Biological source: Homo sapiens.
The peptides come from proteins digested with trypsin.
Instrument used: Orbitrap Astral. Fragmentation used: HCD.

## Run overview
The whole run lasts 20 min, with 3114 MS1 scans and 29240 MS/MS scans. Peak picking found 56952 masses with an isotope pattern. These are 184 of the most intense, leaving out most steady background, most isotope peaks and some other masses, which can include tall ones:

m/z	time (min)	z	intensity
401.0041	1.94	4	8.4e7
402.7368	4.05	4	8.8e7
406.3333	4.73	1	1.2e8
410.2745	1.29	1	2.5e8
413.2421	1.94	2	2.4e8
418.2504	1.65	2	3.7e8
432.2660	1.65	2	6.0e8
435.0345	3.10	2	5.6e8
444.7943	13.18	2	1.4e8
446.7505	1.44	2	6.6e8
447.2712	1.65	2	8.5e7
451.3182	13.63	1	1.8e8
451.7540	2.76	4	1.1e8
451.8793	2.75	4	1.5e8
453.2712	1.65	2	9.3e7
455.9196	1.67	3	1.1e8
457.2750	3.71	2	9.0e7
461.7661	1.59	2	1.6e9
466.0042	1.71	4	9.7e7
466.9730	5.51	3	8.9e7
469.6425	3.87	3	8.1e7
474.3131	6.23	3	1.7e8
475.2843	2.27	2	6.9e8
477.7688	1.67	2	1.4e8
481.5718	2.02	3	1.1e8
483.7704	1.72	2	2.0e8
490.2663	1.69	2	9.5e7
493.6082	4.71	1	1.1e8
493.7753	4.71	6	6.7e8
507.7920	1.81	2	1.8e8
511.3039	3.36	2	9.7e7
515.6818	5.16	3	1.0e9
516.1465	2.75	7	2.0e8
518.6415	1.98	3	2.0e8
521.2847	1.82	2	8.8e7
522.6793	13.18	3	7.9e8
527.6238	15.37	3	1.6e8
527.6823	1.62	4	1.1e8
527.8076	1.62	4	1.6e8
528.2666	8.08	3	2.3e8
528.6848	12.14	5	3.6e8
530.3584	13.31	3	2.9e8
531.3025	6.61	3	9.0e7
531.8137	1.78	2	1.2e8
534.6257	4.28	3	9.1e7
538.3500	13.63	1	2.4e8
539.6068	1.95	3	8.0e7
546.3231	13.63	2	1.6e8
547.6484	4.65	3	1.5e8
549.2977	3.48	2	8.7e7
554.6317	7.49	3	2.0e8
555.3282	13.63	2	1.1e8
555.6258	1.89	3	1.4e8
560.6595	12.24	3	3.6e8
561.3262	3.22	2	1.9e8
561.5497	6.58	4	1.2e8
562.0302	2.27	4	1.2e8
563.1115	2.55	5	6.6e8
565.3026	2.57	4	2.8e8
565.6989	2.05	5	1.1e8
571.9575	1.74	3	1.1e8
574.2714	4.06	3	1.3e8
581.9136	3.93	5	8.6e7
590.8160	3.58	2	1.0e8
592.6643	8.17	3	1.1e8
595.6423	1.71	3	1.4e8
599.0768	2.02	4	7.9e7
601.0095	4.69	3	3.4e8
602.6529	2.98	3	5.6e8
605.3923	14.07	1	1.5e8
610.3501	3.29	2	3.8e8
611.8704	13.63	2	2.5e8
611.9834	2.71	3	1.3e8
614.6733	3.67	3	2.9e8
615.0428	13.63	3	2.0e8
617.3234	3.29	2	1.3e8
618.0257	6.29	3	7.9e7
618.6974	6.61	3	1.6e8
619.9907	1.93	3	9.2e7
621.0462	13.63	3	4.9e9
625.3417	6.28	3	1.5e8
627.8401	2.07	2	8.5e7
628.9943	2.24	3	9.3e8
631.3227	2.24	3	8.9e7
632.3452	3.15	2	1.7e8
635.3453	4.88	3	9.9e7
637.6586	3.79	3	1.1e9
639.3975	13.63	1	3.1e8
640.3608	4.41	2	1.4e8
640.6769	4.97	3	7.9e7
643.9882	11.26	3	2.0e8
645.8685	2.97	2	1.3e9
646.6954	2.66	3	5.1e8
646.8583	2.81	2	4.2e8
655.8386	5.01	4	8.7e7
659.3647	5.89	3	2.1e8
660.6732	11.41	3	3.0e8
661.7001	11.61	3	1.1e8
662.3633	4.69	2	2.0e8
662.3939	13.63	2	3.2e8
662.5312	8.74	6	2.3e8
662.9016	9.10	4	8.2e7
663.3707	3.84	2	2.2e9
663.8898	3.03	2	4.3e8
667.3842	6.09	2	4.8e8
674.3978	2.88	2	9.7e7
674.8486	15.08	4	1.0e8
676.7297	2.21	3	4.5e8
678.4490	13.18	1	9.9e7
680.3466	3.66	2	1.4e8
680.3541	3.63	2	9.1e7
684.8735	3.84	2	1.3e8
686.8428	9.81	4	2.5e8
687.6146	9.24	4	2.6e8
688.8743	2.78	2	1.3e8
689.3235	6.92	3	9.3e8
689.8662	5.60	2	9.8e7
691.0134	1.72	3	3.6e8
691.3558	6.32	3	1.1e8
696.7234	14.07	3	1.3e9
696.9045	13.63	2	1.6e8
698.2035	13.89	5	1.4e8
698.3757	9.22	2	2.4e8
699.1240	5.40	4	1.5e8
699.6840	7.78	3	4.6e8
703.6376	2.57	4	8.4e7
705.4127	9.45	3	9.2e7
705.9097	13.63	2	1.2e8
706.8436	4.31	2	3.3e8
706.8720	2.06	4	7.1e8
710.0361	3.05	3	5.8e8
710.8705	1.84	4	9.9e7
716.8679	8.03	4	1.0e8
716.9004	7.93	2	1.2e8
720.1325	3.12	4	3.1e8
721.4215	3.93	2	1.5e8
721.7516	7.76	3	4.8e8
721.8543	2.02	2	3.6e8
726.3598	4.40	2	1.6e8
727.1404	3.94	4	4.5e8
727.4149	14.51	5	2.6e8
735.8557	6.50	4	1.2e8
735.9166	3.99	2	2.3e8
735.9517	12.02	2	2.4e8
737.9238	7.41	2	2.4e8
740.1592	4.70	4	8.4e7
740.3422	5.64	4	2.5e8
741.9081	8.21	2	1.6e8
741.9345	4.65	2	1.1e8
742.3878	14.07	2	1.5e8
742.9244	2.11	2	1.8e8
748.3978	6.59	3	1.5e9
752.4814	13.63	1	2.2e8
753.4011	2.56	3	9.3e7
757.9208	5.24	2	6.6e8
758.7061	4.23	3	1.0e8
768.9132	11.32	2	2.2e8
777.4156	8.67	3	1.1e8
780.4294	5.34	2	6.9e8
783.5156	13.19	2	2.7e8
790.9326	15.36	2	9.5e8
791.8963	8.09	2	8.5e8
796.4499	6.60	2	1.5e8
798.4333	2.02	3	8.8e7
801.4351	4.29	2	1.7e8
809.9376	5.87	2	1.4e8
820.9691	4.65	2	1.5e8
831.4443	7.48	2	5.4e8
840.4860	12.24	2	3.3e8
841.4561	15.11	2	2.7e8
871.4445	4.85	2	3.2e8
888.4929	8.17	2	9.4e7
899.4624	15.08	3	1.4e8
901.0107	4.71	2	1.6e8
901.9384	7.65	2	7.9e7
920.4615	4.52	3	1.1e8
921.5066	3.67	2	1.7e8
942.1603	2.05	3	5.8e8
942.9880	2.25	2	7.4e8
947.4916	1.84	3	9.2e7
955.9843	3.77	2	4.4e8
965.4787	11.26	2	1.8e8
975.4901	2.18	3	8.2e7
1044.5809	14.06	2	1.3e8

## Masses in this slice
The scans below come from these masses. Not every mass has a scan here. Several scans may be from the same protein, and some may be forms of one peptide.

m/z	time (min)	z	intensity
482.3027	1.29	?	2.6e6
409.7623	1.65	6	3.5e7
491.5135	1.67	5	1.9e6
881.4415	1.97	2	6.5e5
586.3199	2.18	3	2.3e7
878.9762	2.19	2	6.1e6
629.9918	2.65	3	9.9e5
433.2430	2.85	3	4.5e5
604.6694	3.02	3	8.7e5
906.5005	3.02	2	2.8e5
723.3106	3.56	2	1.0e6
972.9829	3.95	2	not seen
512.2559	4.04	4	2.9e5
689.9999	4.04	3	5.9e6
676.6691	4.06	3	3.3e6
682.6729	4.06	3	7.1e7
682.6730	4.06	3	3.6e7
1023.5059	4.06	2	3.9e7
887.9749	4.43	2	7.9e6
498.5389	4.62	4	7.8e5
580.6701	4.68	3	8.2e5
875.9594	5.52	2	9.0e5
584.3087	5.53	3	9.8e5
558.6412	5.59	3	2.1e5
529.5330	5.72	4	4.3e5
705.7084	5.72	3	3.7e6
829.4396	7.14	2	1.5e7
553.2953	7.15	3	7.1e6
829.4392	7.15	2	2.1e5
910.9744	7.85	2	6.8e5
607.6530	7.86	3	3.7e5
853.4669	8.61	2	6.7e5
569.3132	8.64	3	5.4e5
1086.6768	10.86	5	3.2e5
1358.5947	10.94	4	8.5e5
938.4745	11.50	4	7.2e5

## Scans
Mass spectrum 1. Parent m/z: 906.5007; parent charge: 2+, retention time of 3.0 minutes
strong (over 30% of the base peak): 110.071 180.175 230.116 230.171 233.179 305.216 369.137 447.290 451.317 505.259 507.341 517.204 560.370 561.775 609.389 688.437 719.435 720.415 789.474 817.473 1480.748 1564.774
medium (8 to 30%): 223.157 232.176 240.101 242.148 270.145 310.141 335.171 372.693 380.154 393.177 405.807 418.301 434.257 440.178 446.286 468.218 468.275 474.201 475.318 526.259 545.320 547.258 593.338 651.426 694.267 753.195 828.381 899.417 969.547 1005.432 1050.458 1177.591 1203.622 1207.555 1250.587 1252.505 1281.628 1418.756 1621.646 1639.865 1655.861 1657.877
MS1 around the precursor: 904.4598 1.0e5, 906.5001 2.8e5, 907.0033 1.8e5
Candidates: {"[+304.2071]-AALQEEEQASK[+304.2071]": "near certain"}
Protein: Kinesin-like protein KIF2A (KIF2A, O00139)
Assignments:
  451.317 y1
  609.389 y3
  447.290 b2
  560.370 b3
  688.437 b4
  817.473 b5
  1203.622 b8
  719.435 y4-H2O
  720.415 y4-NH3
  1418.756 y10-H2O
  789.474 a5
  305.216 whole tag

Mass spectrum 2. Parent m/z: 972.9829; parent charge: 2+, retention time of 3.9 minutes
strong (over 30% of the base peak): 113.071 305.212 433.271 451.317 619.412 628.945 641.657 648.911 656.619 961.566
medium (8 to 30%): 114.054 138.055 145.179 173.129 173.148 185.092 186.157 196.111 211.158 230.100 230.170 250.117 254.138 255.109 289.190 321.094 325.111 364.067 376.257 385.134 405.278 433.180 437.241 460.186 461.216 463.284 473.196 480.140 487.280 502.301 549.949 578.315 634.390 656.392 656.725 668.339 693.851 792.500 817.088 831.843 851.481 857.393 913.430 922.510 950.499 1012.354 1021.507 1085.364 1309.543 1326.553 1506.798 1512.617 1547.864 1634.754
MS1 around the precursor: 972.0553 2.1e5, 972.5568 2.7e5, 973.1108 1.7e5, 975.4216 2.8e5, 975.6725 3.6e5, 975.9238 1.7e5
Candidates: {"[+304.2071]-QSPC[+57.0215]FGDDDPAK[+304.2071]": "toss-up"}
Protein: Secernin-1 (SCRN1, Q12765), if the peptide is right
Assignments:
  451.317 y1
  619.412 y3
  1021.507 y7
  433.271 b1
  1326.553 b9
  405.278 a1
  305.212 whole tag

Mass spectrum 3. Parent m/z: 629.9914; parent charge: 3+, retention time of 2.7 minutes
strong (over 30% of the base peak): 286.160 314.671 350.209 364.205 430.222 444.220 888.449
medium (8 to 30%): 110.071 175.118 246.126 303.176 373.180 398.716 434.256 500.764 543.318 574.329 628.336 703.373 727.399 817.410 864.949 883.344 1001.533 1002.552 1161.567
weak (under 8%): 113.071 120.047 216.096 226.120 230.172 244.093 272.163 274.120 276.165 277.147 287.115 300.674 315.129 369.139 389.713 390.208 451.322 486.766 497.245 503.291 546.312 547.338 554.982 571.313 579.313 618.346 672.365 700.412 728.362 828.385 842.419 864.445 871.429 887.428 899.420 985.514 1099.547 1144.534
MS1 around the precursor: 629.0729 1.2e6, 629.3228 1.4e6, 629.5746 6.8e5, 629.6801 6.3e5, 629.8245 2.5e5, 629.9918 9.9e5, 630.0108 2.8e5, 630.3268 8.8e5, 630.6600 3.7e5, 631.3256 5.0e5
Candidates: {"[+304.2071]-EHGVC[+57.0215]IANEAINTR": "near certain"}
Protein: Secernin-1 (SCRN1, Q12765)
Assignments:
  175.118 y1
  276.165 y2
  390.208 y3
  503.291 y4
  574.329 y5
  703.373 y6
  817.410 y7
  888.449 y8
  1001.533 y9
  1161.567 y10
  434.256 b1
  571.313 b2
  286.160 b2²⁺
  628.336 b3
  314.671 b3²⁺
  727.399 b4
  364.205 b4²⁺
  887.428 b5
  444.220 b5²⁺
  500.764 b6²⁺
  373.180 y3-NH3
  871.429 y8-NH3
  1144.534 y10-NH3
  543.318 a2
  216.096 int NT
  244.093 int NE
  246.126 int C[+57.0215]I-CO
  274.120 int C[+57.0215]I
  315.129 int ANE
  110.071 immonium H

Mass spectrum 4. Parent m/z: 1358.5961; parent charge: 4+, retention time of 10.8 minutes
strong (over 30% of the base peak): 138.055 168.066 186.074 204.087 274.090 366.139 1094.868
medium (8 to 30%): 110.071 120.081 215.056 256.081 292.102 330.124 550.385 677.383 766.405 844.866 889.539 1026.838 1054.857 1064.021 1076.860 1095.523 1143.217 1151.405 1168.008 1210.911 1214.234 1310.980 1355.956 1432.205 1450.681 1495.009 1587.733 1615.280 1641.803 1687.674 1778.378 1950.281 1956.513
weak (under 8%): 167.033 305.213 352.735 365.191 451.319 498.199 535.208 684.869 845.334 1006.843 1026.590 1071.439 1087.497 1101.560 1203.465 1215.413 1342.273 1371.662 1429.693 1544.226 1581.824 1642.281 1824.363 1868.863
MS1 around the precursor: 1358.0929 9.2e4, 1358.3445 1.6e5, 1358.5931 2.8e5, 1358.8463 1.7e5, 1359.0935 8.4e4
Candidates: {"[+304.2071]-DGSIVIHNLDYSDN[+2350.8304]GTFTC[+57.0215]DVK[+304.2071] selected as M+2": "very likely"}
Protein: Myelin protein P0 (MPZ, P25189)
Assignments:
  451.319 y1
  550.385 y2
  1095.523 y16²⁺
  677.383 b4
  889.539 b6
  1026.590 b7
  684.869 b10²⁺
  766.405 b11²⁺
  138.055 ox HexNAc fragment
  168.066 ox HexNAc-2H2O
  186.074 ox HexNAc-H2O
  204.087 ox HexNAc
  274.090 ox NeuAc-H2O
  292.102 ox NeuAc
  366.139 ox HexHexNAc
  1026.838 Y0³⁺
  1143.217 Y1+Fuc³⁺
  1210.911 Y2+Fuc³⁺
  365.191 int IHN
  110.071 immonium H
  120.081 immonium F
  305.213 whole tag

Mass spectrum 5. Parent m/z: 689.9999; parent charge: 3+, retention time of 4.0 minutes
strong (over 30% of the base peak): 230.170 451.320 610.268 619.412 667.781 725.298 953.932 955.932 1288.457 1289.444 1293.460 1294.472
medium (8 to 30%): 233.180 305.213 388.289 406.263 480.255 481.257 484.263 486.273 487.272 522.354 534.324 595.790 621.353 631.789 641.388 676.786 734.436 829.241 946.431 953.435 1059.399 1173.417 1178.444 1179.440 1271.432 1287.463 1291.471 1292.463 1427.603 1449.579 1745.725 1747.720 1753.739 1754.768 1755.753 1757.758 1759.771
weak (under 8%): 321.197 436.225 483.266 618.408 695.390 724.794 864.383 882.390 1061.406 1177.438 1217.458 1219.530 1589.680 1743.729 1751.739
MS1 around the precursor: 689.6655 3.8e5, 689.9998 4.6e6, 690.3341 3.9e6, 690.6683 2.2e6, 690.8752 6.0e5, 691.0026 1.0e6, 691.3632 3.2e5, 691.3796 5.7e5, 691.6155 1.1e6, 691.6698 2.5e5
Candidates: {"[+304.2071]-TQSPC[+57.0215]FGDDDPAK[+304.2071] with a sodium ion in place of a proton (+21.982 Da) (unlocalised)": "very likely"}
Protein: Secernin-1 (SCRN1, Q12765)
Assignments:
  451.320 y1
  522.354 y2
  619.412 y3
  734.436 y4
  595.790 y8²⁺
  406.263 b1
  534.324 b2
  621.353 b3
  1219.530 b8
  1449.579 b10
  305.213 whole tag

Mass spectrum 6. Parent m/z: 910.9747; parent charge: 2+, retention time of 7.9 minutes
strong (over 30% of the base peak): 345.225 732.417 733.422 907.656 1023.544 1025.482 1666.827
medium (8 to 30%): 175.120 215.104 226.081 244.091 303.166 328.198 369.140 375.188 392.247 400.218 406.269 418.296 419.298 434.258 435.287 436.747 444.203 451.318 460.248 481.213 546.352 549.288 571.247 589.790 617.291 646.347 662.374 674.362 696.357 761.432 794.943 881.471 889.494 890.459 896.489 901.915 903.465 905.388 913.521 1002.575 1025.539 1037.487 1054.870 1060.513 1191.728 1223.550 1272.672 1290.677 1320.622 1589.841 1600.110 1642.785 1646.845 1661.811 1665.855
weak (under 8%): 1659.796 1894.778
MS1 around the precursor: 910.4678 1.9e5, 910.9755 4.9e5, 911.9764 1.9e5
Candidates: {"[+304.2071]-EDLVQIC[+57.0215]GAADGIR": "near certain"}
Protein: Upstream-binding protein 1 (UBP1, Q9NZI7)
Assignments:
  175.120 y1
  345.225 y3
  460.248 y4
  1060.513 y10
  1272.672 y12
  434.258 b1
  549.288 b2
  662.374 b3
  761.432 b4
  889.494 b5
  1002.575 b6
  1290.677 b9
  1646.845 b13
  328.198 y3-NH3
  406.269 a1
  244.091 int ADG

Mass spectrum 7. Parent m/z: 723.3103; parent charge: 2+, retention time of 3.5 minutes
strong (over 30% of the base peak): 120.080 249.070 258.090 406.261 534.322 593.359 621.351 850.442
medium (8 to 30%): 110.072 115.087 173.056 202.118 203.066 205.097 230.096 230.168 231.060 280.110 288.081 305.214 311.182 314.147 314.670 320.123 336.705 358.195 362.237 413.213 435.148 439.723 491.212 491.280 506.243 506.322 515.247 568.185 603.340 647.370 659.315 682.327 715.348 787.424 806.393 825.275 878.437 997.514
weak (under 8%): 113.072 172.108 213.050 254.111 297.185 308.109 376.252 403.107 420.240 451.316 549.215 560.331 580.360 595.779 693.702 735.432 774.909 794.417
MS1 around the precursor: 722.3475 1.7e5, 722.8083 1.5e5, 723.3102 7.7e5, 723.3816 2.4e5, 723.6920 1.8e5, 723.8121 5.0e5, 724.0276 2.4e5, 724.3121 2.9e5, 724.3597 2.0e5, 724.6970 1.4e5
Against scan 5, the neutral mass is about 622.37 Da lighter. Recurring here: scan 5's b1, b2 and b3.
Candidates: {"[+304.2071]-TQSPC[+57.0215]FGDDD": "near certain"}
Protein: Secernin-1 (SCRN1, Q12765)
Assignments:
  249.070 y2
  568.185 y5
  825.275 y7
  406.261 b1
  534.322 b2
  621.351 b3
  878.437 b5
  231.060 y2-H2O
  403.107 y4-H2O
  603.340 b3-H2O
  506.322 a2
  593.359 a3
  850.442 a5
  173.056 int GD
  205.097 int FG
  230.096 int PC[+57.0215]-CO
  258.090 int PC[+57.0215]
  288.081 int GDD
  320.123 int FGD
  435.148 int FGDD
  120.080 immonium F
  305.214 whole tag

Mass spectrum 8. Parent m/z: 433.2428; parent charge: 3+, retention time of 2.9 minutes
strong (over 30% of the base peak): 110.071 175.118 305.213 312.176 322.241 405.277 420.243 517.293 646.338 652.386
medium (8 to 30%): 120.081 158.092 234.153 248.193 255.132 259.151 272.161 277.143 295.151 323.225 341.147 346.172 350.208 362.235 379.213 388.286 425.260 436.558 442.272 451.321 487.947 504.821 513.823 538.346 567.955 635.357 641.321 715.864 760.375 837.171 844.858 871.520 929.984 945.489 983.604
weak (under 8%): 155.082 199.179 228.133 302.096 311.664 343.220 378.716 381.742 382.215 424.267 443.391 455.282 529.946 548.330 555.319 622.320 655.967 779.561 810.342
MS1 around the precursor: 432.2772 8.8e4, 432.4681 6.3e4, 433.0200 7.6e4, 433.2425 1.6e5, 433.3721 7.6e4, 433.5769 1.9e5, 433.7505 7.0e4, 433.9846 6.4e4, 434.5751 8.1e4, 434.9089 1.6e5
Candidates: {"[+304.2071]-DPENILHR": "near certain"}
Protein: Conserved oligomeric Golgi complex subunit 6 (COG6, Q9Y2V7)
Assignments:
  175.118 y1
  312.176 y2
  425.260 y3
  538.346 y4
  652.386 y5
  420.243 b1
  517.293 b2
  646.338 b3
  760.375 b4
  158.092 y1-NH3
  295.151 y2-NH3
  635.357 y5-NH3
  382.215 y6-H2O²⁺
  341.147 int PEN
  110.071 immonium H
  305.213 whole tag

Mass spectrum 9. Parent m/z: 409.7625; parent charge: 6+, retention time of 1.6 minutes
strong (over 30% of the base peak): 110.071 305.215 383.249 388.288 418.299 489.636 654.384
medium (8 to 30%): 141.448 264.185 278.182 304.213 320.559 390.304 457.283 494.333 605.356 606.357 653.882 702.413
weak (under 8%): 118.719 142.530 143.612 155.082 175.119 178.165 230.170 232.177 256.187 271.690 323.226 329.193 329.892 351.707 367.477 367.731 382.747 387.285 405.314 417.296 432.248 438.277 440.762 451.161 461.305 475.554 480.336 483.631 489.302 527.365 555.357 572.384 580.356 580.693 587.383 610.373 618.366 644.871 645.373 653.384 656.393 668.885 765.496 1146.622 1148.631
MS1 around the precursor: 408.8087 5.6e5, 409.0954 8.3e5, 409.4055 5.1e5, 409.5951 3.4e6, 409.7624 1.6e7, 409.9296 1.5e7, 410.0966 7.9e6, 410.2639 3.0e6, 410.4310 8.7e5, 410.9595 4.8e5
Candidates: {"[+304.2071]-LHK[+304.2071]PGK[+304.2071]DASK[+304.2071]R": "near certain"}
Protein: Myelin protein P0 (MPZ, P25189)
Assignments:
  175.119 y1
  304.213 y2²⁺
  765.496 y4
  383.249 y4²⁺
  440.762 y5²⁺
  438.277 y6³⁺
  457.283 y7³⁺
  489.636 y8³⁺
  418.299 b1
  555.357 b2
  278.182 b2²⁺
  494.333 b3²⁺
  329.892 b3³⁺
  432.248 y5-NH3²⁺
  390.304 a1
  527.365 a2
  155.082 int PG
  587.383 int K[+304.2071]PG
  605.356 int GK[+304.2071]D
  702.413 int PGK[+304.2071]D
  110.071 immonium H
  305.215 whole tag

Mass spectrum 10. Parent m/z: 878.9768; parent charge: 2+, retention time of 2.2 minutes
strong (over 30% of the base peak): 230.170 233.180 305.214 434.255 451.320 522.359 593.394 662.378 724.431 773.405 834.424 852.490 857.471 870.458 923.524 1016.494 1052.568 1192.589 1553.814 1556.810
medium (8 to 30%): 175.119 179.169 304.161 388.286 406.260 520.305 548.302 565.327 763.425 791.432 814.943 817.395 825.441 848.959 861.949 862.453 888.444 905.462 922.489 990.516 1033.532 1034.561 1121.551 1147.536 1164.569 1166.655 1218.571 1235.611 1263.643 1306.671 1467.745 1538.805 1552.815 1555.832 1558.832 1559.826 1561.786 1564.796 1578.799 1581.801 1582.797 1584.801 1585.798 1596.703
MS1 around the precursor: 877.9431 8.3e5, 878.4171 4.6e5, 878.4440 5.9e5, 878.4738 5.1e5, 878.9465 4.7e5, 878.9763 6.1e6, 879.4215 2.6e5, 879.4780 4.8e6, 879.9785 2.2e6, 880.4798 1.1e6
Candidates: {"[+304.2071]-ENR[+0.9840]EAQMAAK[+304.2071]": "very likely"}
Protein: Stathmin (STMN1, P16949)
Assignments:
  451.320 y1
  522.359 y2
  593.394 y3
  724.431 y4
  852.490 y5
  923.524 y6
  1052.568 y7
  434.255 b1
  548.302 b2
  834.424 b4
  905.462 b5
  1033.532 b6
  1164.569 b7
  1235.611 b8
  1034.561 y7-H2O
  1306.671 y9-NH3
  817.395 b4-NH3
  888.444 b5-NH3
  1016.494 b6-NH3
  1147.536 b7-NH3
  1218.571 b8-NH3
  406.260 a1
  520.305 a2
  870.458 p-NH3²⁺
  305.214 whole tag

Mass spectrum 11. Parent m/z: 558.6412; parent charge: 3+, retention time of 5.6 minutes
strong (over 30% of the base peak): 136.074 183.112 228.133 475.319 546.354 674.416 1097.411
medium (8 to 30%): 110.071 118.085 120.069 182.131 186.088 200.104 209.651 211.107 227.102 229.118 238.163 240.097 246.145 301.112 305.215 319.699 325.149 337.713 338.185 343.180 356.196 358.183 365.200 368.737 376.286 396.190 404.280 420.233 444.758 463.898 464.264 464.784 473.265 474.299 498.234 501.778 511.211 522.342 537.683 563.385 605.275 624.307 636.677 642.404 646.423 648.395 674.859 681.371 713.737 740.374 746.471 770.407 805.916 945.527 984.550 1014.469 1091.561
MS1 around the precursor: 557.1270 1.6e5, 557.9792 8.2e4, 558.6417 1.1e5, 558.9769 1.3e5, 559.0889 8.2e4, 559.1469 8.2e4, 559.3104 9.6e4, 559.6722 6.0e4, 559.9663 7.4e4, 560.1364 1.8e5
Candidates: {"[+304.2071]-VAAQVDGGAQVQQV": "near certain"}
Protein: AP-2 complex subunit alpha-1 (AP2A1, O95782)
Assignments:
  118.085 y1
  246.145 y2
  473.265 y4
  404.280 b1
  475.319 b2
  546.354 b3
  674.416 b4
  945.527 b7
  228.133 y2-H2O
  229.118 y2-NH3
  984.550 b8-H2O
  376.286 a1
  186.088 int GGA
  301.112 int DGGA
  305.215 whole tag

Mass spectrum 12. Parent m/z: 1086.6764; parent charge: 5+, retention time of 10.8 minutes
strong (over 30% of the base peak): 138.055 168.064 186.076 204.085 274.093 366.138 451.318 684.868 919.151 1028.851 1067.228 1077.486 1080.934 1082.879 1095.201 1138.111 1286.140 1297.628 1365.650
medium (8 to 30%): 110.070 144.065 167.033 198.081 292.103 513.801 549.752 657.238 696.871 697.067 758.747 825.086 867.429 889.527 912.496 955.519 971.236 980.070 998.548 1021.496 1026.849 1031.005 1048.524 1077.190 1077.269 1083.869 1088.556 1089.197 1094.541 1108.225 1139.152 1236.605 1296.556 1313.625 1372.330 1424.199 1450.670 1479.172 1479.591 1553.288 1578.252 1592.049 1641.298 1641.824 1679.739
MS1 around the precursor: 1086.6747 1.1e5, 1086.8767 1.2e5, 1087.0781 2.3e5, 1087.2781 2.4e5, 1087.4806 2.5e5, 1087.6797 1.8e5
Candidates: {"[+304.2071]-DGSIVIHNLDYSDNGTFTC[+57.0215]DVK[+304.2071], glycosylated (about 2351 Da of glycan, composition uncertain)": "very likely"}
Protein: Myelin protein P0 (MPZ, P25189)
Assignments:
  451.318 y1
  889.527 b6
  513.801 b7²⁺
  684.868 b10²⁺
  867.429 b13²⁺
  138.055 ox HexNAc fragment
  144.065 ox HexNAc fragment
  168.064 ox HexNAc-2H2O
  186.076 ox HexNAc-H2O
  204.085 ox HexNAc
  366.138 ox HexHexNAc
  1026.849 Y0³⁺
  1094.541 Y1³⁺
  1641.298 Y1²⁺
  110.070 immonium H

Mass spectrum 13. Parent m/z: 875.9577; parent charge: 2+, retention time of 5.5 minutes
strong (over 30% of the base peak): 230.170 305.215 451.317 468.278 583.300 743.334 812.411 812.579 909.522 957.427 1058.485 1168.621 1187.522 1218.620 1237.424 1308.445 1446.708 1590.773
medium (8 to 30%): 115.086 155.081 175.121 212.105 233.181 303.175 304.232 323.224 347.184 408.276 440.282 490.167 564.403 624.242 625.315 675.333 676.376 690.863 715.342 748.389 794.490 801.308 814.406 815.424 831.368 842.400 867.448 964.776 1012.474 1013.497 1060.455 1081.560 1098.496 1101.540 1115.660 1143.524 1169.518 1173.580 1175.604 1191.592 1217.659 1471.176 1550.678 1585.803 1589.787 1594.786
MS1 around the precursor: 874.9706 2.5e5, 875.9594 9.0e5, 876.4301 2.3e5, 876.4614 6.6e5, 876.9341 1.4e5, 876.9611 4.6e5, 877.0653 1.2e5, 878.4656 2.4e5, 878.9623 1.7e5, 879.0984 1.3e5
Candidates: {"[+304.2071]-YDC[+57.0215]VDTEIK[+304.2071]": "near certain"}
Protein: Secernin-1 (SCRN1, Q12765)
Assignments:
  451.317 y1
  564.403 y2
  794.490 y4
  909.522 y5
  1168.621 y7
  468.278 b1
  583.300 b2
  743.334 b3
  842.400 b4
  957.427 b5
  1058.485 b6
  1187.522 b7
  1169.518 b7-H2O
  440.282 a1
  715.342 a3
  814.406 a4
  867.448 p-NH3²⁺
  305.215 whole tag

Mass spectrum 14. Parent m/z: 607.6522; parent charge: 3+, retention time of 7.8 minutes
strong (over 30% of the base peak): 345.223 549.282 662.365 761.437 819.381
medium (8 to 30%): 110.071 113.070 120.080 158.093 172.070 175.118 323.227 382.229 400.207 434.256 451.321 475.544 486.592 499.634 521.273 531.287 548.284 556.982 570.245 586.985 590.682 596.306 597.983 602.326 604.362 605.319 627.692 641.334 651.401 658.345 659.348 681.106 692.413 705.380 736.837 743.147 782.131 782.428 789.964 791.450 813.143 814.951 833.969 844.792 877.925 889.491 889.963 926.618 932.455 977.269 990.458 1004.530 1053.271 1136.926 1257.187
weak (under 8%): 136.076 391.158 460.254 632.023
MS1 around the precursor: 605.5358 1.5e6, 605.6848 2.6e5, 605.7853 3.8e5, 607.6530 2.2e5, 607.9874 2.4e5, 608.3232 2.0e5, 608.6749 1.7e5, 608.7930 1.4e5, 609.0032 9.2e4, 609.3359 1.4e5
The same neutral mass as scan 6, in a different charge state and at about the same time. The peaks in common include that scan's b1, b2, b3, b4, b5, y1, y3 and y4.
Candidates: {"[+304.2071]-EDLVQIC[+57.0215]GAADGIR": "near certain"}
Protein: Upstream-binding protein 1 (UBP1, Q9NZI7)
Assignments:
  175.118 y1
  345.223 y3
  460.254 y4
  531.287 y5
  602.326 y6
  659.348 y7
  819.381 y8
  932.455 y9
  434.256 b1
  549.282 b2
  662.365 b3
  761.437 b4
  889.491 b5
  158.093 y1-NH3
  641.334 y7-H2O

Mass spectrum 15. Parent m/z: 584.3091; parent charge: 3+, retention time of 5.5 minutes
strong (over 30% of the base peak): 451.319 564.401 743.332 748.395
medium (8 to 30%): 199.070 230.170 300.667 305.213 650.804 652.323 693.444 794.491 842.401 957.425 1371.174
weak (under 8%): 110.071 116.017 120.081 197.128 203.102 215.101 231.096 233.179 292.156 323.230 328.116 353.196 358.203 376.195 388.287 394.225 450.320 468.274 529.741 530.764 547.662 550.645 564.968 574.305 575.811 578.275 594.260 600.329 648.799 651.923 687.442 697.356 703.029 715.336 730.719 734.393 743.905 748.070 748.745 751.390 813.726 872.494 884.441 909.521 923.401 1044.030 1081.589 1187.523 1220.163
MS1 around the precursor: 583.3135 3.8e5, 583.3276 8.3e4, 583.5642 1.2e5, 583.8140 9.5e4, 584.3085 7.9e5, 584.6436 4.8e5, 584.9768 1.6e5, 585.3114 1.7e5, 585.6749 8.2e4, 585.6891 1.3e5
Same neutral mass as scan 13, in a different charge state and at about the same time. The peaks in common include that scan's b3, b4, b5, b7, y1, y2, y4 and y5.
Candidates: {"[+304.2071]-YDC[+57.0215]VDTEIK[+304.2071]": "near certain"}
Protein: Secernin-1 (SCRN1, Q12765)
Assignments:
  451.319 y1
  564.401 y2
  693.444 y3
  794.491 y4
  909.521 y5
  468.274 b1
  743.332 b3
  842.401 b4
  957.425 b5
  1187.523 b7
  575.811 y7-H2O²⁺
  715.336 a3
  305.213 whole tag

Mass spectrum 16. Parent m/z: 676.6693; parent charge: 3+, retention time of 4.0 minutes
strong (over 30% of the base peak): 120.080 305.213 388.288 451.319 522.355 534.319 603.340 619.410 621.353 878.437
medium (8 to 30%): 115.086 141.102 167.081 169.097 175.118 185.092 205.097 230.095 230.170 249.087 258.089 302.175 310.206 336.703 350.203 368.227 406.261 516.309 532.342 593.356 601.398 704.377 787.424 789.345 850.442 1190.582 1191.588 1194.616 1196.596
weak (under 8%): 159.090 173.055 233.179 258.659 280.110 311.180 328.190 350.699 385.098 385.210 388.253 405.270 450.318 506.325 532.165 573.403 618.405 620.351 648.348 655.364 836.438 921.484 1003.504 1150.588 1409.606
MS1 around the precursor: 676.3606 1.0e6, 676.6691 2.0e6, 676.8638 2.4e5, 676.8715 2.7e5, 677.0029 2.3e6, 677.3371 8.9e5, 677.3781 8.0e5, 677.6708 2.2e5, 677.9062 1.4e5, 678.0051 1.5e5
Candidates: {"[+304.2071]-TQSPC[+57.0215]FGD[-18.0106]DDPAK[+304.2071]": "long shot", "[+304.2071]-TQSPC[+57.0215]FGDD[-18.0106]DPAK[+304.2071]": "long shot", "[+304.2071]-TQSPC[+57.0215]FGDDD[-18.0106]PAK[+304.2071]": "long shot"}
These differ only in where the modification sits.
Protein: Secernin-1 (SCRN1, Q12765)
Assignments under the best match:
  451.319 y1
  522.355 y2
  619.410 y3
  310.206 y3²⁺
  1003.504 y7
  1150.588 y8
  406.261 b1
  534.319 b2
  621.353 b3
  878.437 b5
  1409.606 b10
  601.398 y3-H2O
  516.309 b2-H2O
  603.340 b3-H2O
  506.325 a2
  593.356 a3
  850.442 a5
  141.102 int PA-CO
  167.081 int SP-H2O
  169.097 int PA
  185.092 int SP
  205.097 int FG
  230.095 int PC[+57.0215]-CO
  258.089 int PC[+57.0215]
  385.098 int GD[-18.0106]DD
  120.080 immonium F
  305.213 whole tag

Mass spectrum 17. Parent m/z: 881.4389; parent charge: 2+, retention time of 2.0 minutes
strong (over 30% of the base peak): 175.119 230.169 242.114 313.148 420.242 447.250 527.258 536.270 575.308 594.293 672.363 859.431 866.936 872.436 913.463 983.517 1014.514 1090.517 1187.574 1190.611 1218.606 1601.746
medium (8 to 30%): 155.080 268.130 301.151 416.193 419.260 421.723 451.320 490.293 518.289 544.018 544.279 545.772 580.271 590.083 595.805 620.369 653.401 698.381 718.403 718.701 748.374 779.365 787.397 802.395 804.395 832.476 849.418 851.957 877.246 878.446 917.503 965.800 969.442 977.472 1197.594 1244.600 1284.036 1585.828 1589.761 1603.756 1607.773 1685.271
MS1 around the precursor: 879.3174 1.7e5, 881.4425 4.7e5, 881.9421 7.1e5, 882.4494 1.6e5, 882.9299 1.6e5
Candidates: {"[+304.2071]-N[+0.9840]C[+57.0215]AQGEGSMAK[+304.2071]": "toss-up"}
Protein: (E3-independent) E2 ubiquitin-conjugating enzyme (UBE2O, Q9C0C9), if the peptide is right
Assignments:
  451.320 y1
  653.401 y3
  983.517 y7
  420.242 b1
  580.271 b2
  779.365 b4
  872.436 p-H2O²⁺

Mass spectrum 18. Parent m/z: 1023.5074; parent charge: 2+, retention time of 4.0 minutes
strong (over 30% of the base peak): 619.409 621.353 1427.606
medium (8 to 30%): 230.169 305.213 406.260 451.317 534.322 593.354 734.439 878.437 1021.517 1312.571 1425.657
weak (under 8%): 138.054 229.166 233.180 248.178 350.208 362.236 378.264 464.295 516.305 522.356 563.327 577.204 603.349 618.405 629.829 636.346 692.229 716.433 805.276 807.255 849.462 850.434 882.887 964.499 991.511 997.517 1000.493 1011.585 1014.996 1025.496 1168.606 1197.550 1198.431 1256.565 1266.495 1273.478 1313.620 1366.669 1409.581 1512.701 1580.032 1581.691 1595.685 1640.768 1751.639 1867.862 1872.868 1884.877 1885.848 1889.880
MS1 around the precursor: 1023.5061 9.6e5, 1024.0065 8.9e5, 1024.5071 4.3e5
Against scan 5, the neutral mass is about 21.98 Da lighter. Shared peaks include that scan's b1, b2, b3, y1, y2, y3 and y4. Moved by the same mass: that scan's b8 to 1197.550, b10 to 1427.606.
Candidates: {"[+304.2071]-TQSPC[+57.0215]FGDDDPAK[+304.2071]": "near certain"}
Protein: Secernin-1 (SCRN1, Q12765)
Assignments:
  451.317 y1
  522.356 y2
  619.409 y3
  734.439 y4
  849.462 y5
  964.499 y6
  1021.517 y7
  1425.657 y10
  1512.701 y11
  1640.768 y12
  406.260 b1
  534.322 b2
  621.353 b3
  878.437 b5
  1025.496 b6
  1197.550 b8
  1312.571 b9
  1427.606 b10
  1595.685 b12
  716.433 y4-H2O
  516.305 b2-H2O
  603.349 b3-H2O
  1409.581 b10-H2O
  378.264 a1
  593.354 a3
  1014.996 p-NH3²⁺
  577.204 int PC[+57.0215]FGD
  692.229 int PC[+57.0215]FGDD
  305.213 whole tag

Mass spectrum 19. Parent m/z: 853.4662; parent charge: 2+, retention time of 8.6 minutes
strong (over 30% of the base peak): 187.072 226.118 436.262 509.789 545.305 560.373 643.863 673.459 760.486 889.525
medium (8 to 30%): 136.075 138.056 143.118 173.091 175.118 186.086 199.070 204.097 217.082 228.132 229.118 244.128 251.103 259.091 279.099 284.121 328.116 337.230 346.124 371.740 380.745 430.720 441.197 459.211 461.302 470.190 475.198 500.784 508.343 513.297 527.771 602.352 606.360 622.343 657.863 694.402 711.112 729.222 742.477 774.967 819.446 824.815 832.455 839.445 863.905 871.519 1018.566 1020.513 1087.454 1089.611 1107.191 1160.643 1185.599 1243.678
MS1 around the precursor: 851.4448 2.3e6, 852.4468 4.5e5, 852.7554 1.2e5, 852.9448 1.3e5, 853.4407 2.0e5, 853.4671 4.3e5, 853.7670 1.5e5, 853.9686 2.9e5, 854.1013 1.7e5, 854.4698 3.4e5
Candidates: {"[+304.2071]-GVVISEEAATAAVQG": "near certain"}
Protein: (E3-independent) E2 ubiquitin-conjugating enzyme (UBE2O, Q9C0C9)
Assignments:
  204.097 y2
  461.302 b2
  560.373 b3
  673.459 b4
  760.486 b5
  889.525 b6
  1018.566 b7
  1089.611 b8
  1160.643 b9
  186.086 y2-H2O
  187.072 y2-NH3
  742.477 b5-H2O
  871.519 b6-H2O
  1243.678 b10-H2O
  226.118 int AAT-H2O
  244.128 int AAT
  346.124 int SEE

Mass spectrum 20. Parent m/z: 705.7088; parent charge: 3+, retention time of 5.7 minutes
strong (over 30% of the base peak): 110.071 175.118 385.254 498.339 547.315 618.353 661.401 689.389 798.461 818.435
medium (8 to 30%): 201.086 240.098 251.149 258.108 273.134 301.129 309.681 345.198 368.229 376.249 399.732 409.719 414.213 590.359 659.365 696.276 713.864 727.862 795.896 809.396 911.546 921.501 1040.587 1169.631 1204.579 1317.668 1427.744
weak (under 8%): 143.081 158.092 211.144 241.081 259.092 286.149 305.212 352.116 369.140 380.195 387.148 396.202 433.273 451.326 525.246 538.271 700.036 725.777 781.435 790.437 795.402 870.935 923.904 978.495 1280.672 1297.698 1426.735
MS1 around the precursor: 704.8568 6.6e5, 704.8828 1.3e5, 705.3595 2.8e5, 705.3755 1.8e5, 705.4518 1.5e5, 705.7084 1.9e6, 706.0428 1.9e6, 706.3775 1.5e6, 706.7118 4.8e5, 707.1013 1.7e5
Candidates: {"[+304.2071]-AGGGAAEQEELHYIPIR": "near certain"}
Protein: Serine/threonine-protein kinase Nek9 (NEK9, Q8TD19)
Assignments:
  175.118 y1
  385.254 y3
  498.339 y4
  661.401 y5
  798.461 y6
  399.732 y6²⁺
  911.546 y7
  1040.587 y8
  1169.631 y9
  1297.698 y10
  1426.735 y11
  713.864 y11²⁺
  376.249 b1
  433.273 b2
  547.315 b4
  618.353 b5
  689.389 b6
  818.435 b7
  1204.579 b10
  1317.668 b11
  727.862 b12²⁺
  809.396 b13²⁺
  158.092 y1-NH3
  368.229 y3-NH3
  781.435 y6-NH3
  1280.672 y10-NH3
  590.359 a5
  790.437 a7
  700.036 p-NH3³⁺
  143.081 int AA
  201.086 int AE
  211.144 int IP
  240.098 int EQ-H2O
  241.081 int EE-H2O
  251.149 int LH
  258.108 int EQ
  259.092 int EE
  273.134 int HY-CO
  301.129 int HY
  369.140 int EQE-H2O
  380.195 int ELH
  387.148 int EQE
  414.213 int LHY
  110.071 immonium H
  305.212 whole tag
  1427.744 y11 13C

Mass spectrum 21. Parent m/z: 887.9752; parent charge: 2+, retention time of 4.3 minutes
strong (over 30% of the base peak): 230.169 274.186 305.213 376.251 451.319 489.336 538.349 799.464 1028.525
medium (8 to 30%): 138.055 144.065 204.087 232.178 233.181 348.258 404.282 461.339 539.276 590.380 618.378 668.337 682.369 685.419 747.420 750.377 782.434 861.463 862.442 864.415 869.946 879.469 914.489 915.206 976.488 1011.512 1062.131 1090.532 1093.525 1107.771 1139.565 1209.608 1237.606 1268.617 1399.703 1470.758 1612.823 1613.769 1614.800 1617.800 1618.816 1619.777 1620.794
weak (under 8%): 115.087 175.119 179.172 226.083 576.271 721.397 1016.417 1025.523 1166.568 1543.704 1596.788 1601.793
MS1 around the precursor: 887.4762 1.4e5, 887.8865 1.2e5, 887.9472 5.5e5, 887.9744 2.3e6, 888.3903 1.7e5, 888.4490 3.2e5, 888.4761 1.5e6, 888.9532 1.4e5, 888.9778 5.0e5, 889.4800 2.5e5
Candidates: {"[+304.2071]-AIEENN[+0.9840]NFSK[+304.2071]": "toss-up", "[+304.2071]-ALEENN[+0.9840]NFSK[+304.2071]": "toss-up"}
Leucine and isoleucine cannot be told apart here.
Protein: Stathmin (STMN1, P16949) (or a close relative)
Assignments under the best match:
  451.319 y1
  538.349 y2
  685.419 y3
  799.464 y4
  914.489 y5
  1028.525 y6
  1399.703 y9
  376.251 b1
  489.336 b2
  618.378 b3
  747.420 b4
  861.463 b5
  976.488 b6
  1090.532 b7
  1237.606 b8
  782.434 y4-NH3
  1011.512 y6-NH3
  1139.565 y7-H2O
  1268.617 y8-H2O
  348.258 a1
  461.339 a2
  590.380 a3
  1209.608 a8
  879.469 p-NH3²⁺
  305.213 whole tag

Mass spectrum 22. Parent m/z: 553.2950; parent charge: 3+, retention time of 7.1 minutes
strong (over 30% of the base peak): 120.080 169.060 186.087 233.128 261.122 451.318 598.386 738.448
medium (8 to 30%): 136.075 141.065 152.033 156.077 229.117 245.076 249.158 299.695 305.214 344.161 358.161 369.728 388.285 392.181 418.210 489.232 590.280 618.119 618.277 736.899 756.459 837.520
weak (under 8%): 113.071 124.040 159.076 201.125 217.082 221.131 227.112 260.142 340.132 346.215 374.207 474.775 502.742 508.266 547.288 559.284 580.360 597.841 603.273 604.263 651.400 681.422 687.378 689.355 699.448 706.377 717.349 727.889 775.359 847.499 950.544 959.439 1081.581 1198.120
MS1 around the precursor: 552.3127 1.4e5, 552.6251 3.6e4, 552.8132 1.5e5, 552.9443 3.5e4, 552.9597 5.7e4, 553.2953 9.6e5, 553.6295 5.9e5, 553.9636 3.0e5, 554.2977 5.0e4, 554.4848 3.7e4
Candidates: {"GQPYIDEVGTFK[+304.2071]": "near certain"}
Protein: Myelin protein P0 (MPZ, P25189)
Assignments:
  451.318 y1
  598.386 y2
  299.695 y2²⁺
  756.459 y4
  736.899 y10²⁺
  186.087 b2
  559.284 b5
  959.439 b9
  681.422 y3-H2O
  738.448 y4-H2O
  369.728 y4-H2O²⁺
  837.520 y5-H2O
  1081.581 y7-H2O
  597.841 y8-H2O²⁺
  727.889 y10-H2O²⁺
  169.060 b2-NH3
  547.288 p-H2O³⁺
  141.065 int GT-H2O
  159.076 int GT
  201.125 int ID-CO
  217.082 int DE-CO
  229.117 int ID
  233.128 int PY-CO
  245.076 int DE
  261.122 int PY
  358.161 int IDE
  374.207 int PYI
  392.181 int YID
  489.232 int PYID
  618.277 int PYIDE
  120.080 immonium F
  136.075 immonium Y
  305.214 whole tag

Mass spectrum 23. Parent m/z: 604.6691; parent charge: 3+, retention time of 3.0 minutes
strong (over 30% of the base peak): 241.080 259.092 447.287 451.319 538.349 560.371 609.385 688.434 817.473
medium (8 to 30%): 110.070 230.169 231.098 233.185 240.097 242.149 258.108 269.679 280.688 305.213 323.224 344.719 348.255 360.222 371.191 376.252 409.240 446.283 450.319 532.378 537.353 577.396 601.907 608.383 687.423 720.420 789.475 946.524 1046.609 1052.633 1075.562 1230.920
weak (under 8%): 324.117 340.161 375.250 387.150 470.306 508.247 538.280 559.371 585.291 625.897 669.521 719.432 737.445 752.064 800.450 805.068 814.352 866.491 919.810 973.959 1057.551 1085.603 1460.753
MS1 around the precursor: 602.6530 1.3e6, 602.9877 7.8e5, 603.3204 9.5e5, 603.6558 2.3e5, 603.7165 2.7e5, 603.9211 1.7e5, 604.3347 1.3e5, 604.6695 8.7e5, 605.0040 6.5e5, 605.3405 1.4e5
The same neutral mass as scan 1, in a different charge state and at about the same time. Recurring here: that scan's b2, b3, b4, b5, y1 and y3.
Candidates: {"[+304.2071]-AALQEEEQASK[+304.2071]": "near certain"}
Protein: Kinesin-like protein KIF2A (KIF2A, O00139)
Assignments:
  451.319 y1
  538.349 y2
  269.679 y2²⁺
  609.385 y3
  737.445 y4
  866.491 y5
  376.252 b1
  447.287 b2
  560.371 b3
  688.434 b4
  817.473 b5
  946.524 b6
  1075.562 b7
  719.432 y4-H2O
  720.420 y4-NH3
  360.222 y4-H2O²⁺
  800.450 b5-NH3
  1057.551 b7-H2O
  348.255 a1
  532.378 a3
  789.475 a5
  231.098 int EE-CO
  240.097 int QE-H2O
  241.080 int EE-H2O
  242.149 int LQ
  258.108 int QE
  259.092 int EE
  371.191 int LQE
  387.150 int QEE
  305.213 whole tag

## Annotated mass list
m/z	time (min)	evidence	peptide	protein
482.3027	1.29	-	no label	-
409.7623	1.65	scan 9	[+304.2071]-LHK[+304.2071]PGK[+304.2071]DASK[+304.2071]R	MPZ
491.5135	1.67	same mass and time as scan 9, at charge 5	[+304.2071]-LHK[+304.2071]PGK[+304.2071]DASK[+304.2071]R	MPZ
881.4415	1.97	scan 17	[+304.2071]-N[+0.9840]C[+57.0215]AQGEGSMAK[+304.2071] (uncertain)	UBE2O, if the peptide is right
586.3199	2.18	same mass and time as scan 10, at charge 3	[+304.2071]-ENR[+0.9840]EAQMAAK[+304.2071]	STMN1
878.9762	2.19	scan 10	[+304.2071]-ENR[+0.9840]EAQMAAK[+304.2071]	STMN1
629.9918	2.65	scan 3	[+304.2071]-EHGVC[+57.0215]IANEAINTR	SCRN1
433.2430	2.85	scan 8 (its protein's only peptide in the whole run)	[+304.2071]-DPENILHR	COG6 (rests on one peptide)
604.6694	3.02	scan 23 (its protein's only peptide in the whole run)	[+304.2071]-AALQEEEQASK[+304.2071]	KIF2A (rests on one peptide)
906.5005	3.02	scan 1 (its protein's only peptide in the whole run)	[+304.2071]-AALQEEEQASK[+304.2071]	KIF2A (rests on one peptide)
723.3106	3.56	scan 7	[+304.2071]-TQSPC[+57.0215]FGDDD	SCRN1
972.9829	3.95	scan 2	[+304.2071]-QSPC[+57.0215]FGDDDPAK[+304.2071] (only a guess)	SCRN1, if the peptide is right
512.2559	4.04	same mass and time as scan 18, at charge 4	[+304.2071]-TQSPC[+57.0215]FGDDDPAK[+304.2071]	SCRN1
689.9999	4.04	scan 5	[+304.2071]-TQSPC[+57.0215]FGDDDPAK[+304.2071] with a sodium ion in place of a proton (+21.982 Da); the site is not settled	SCRN1
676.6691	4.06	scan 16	[+304.2071]-TQSPC[+57.0215]FGD[-18.0106]DDPAK[+304.2071] (site uncertain)	SCRN1
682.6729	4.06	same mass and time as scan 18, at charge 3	[+304.2071]-TQSPC[+57.0215]FGDDDPAK[+304.2071]	SCRN1
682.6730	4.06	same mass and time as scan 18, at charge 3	[+304.2071]-TQSPC[+57.0215]FGDDDPAK[+304.2071]	SCRN1
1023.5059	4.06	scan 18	[+304.2071]-TQSPC[+57.0215]FGDDDPAK[+304.2071]	SCRN1
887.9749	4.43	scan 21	[+304.2071]-AIEENN[+0.9840]NFSK[+304.2071] (I or L uncertain)	STMN1 (or a close relative)
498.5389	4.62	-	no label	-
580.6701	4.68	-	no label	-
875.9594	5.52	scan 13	[+304.2071]-YDC[+57.0215]VDTEIK[+304.2071]	SCRN1
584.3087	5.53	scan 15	[+304.2071]-YDC[+57.0215]VDTEIK[+304.2071]	SCRN1
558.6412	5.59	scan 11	[+304.2071]-VAAQVDGGAQVQQV	AP2A1
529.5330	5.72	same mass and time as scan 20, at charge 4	[+304.2071]-AGGGAAEQEELHYIPIR	NEK9
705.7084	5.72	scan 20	[+304.2071]-AGGGAAEQEELHYIPIR	NEK9
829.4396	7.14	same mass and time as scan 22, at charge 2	GQPYIDEVGTFK[+304.2071]	MPZ
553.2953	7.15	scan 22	GQPYIDEVGTFK[+304.2071]	MPZ
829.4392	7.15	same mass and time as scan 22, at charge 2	GQPYIDEVGTFK[+304.2071]	MPZ
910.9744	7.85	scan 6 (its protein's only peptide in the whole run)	[+304.2071]-EDLVQIC[+57.0215]GAADGIR	UBP1 (rests on one peptide)
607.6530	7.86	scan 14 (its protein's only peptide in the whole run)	[+304.2071]-EDLVQIC[+57.0215]GAADGIR	UBP1 (rests on one peptide)
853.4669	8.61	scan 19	[+304.2071]-GVVISEEAATAAVQG	UBE2O
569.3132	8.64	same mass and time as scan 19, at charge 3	[+304.2071]-GVVISEEAATAAVQG	UBE2O
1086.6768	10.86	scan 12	[+304.2071]-DGSIVIHNLDYSDNGTFTC[+57.0215]DVK[+304.2071] plus an N-glycan near 2351 Da; its composition is open	MPZ
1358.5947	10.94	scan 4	[+304.2071]-DGSIVIHNLDYSDN[+2350.8304]GTFTC[+57.0215]DVK[+304.2071] selected as M+2	MPZ
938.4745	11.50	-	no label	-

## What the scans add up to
- Scans 3, 5, 7, 13, 15, 16 and 18: 4 peptides of Secernin-1 (SCRN1, Q12765). These scans cover residues 85-98, 320-332 and 403-411 of its 414 residues. Scan 2 may belong here too.
- Scans 4, 9, 12 and 22: 3 peptides of Myelin protein P0 (MPZ, P25189). These scans cover residues 85-96, 109-130 and 202-212 of its 248 residues.
- Scans 10 and 21: 2 peptides of Stathmin (STMN1, P16949). These scans cover residues 86-95 and 110-119 of its 149 residues. 1 of the peptides could also come from a close relative.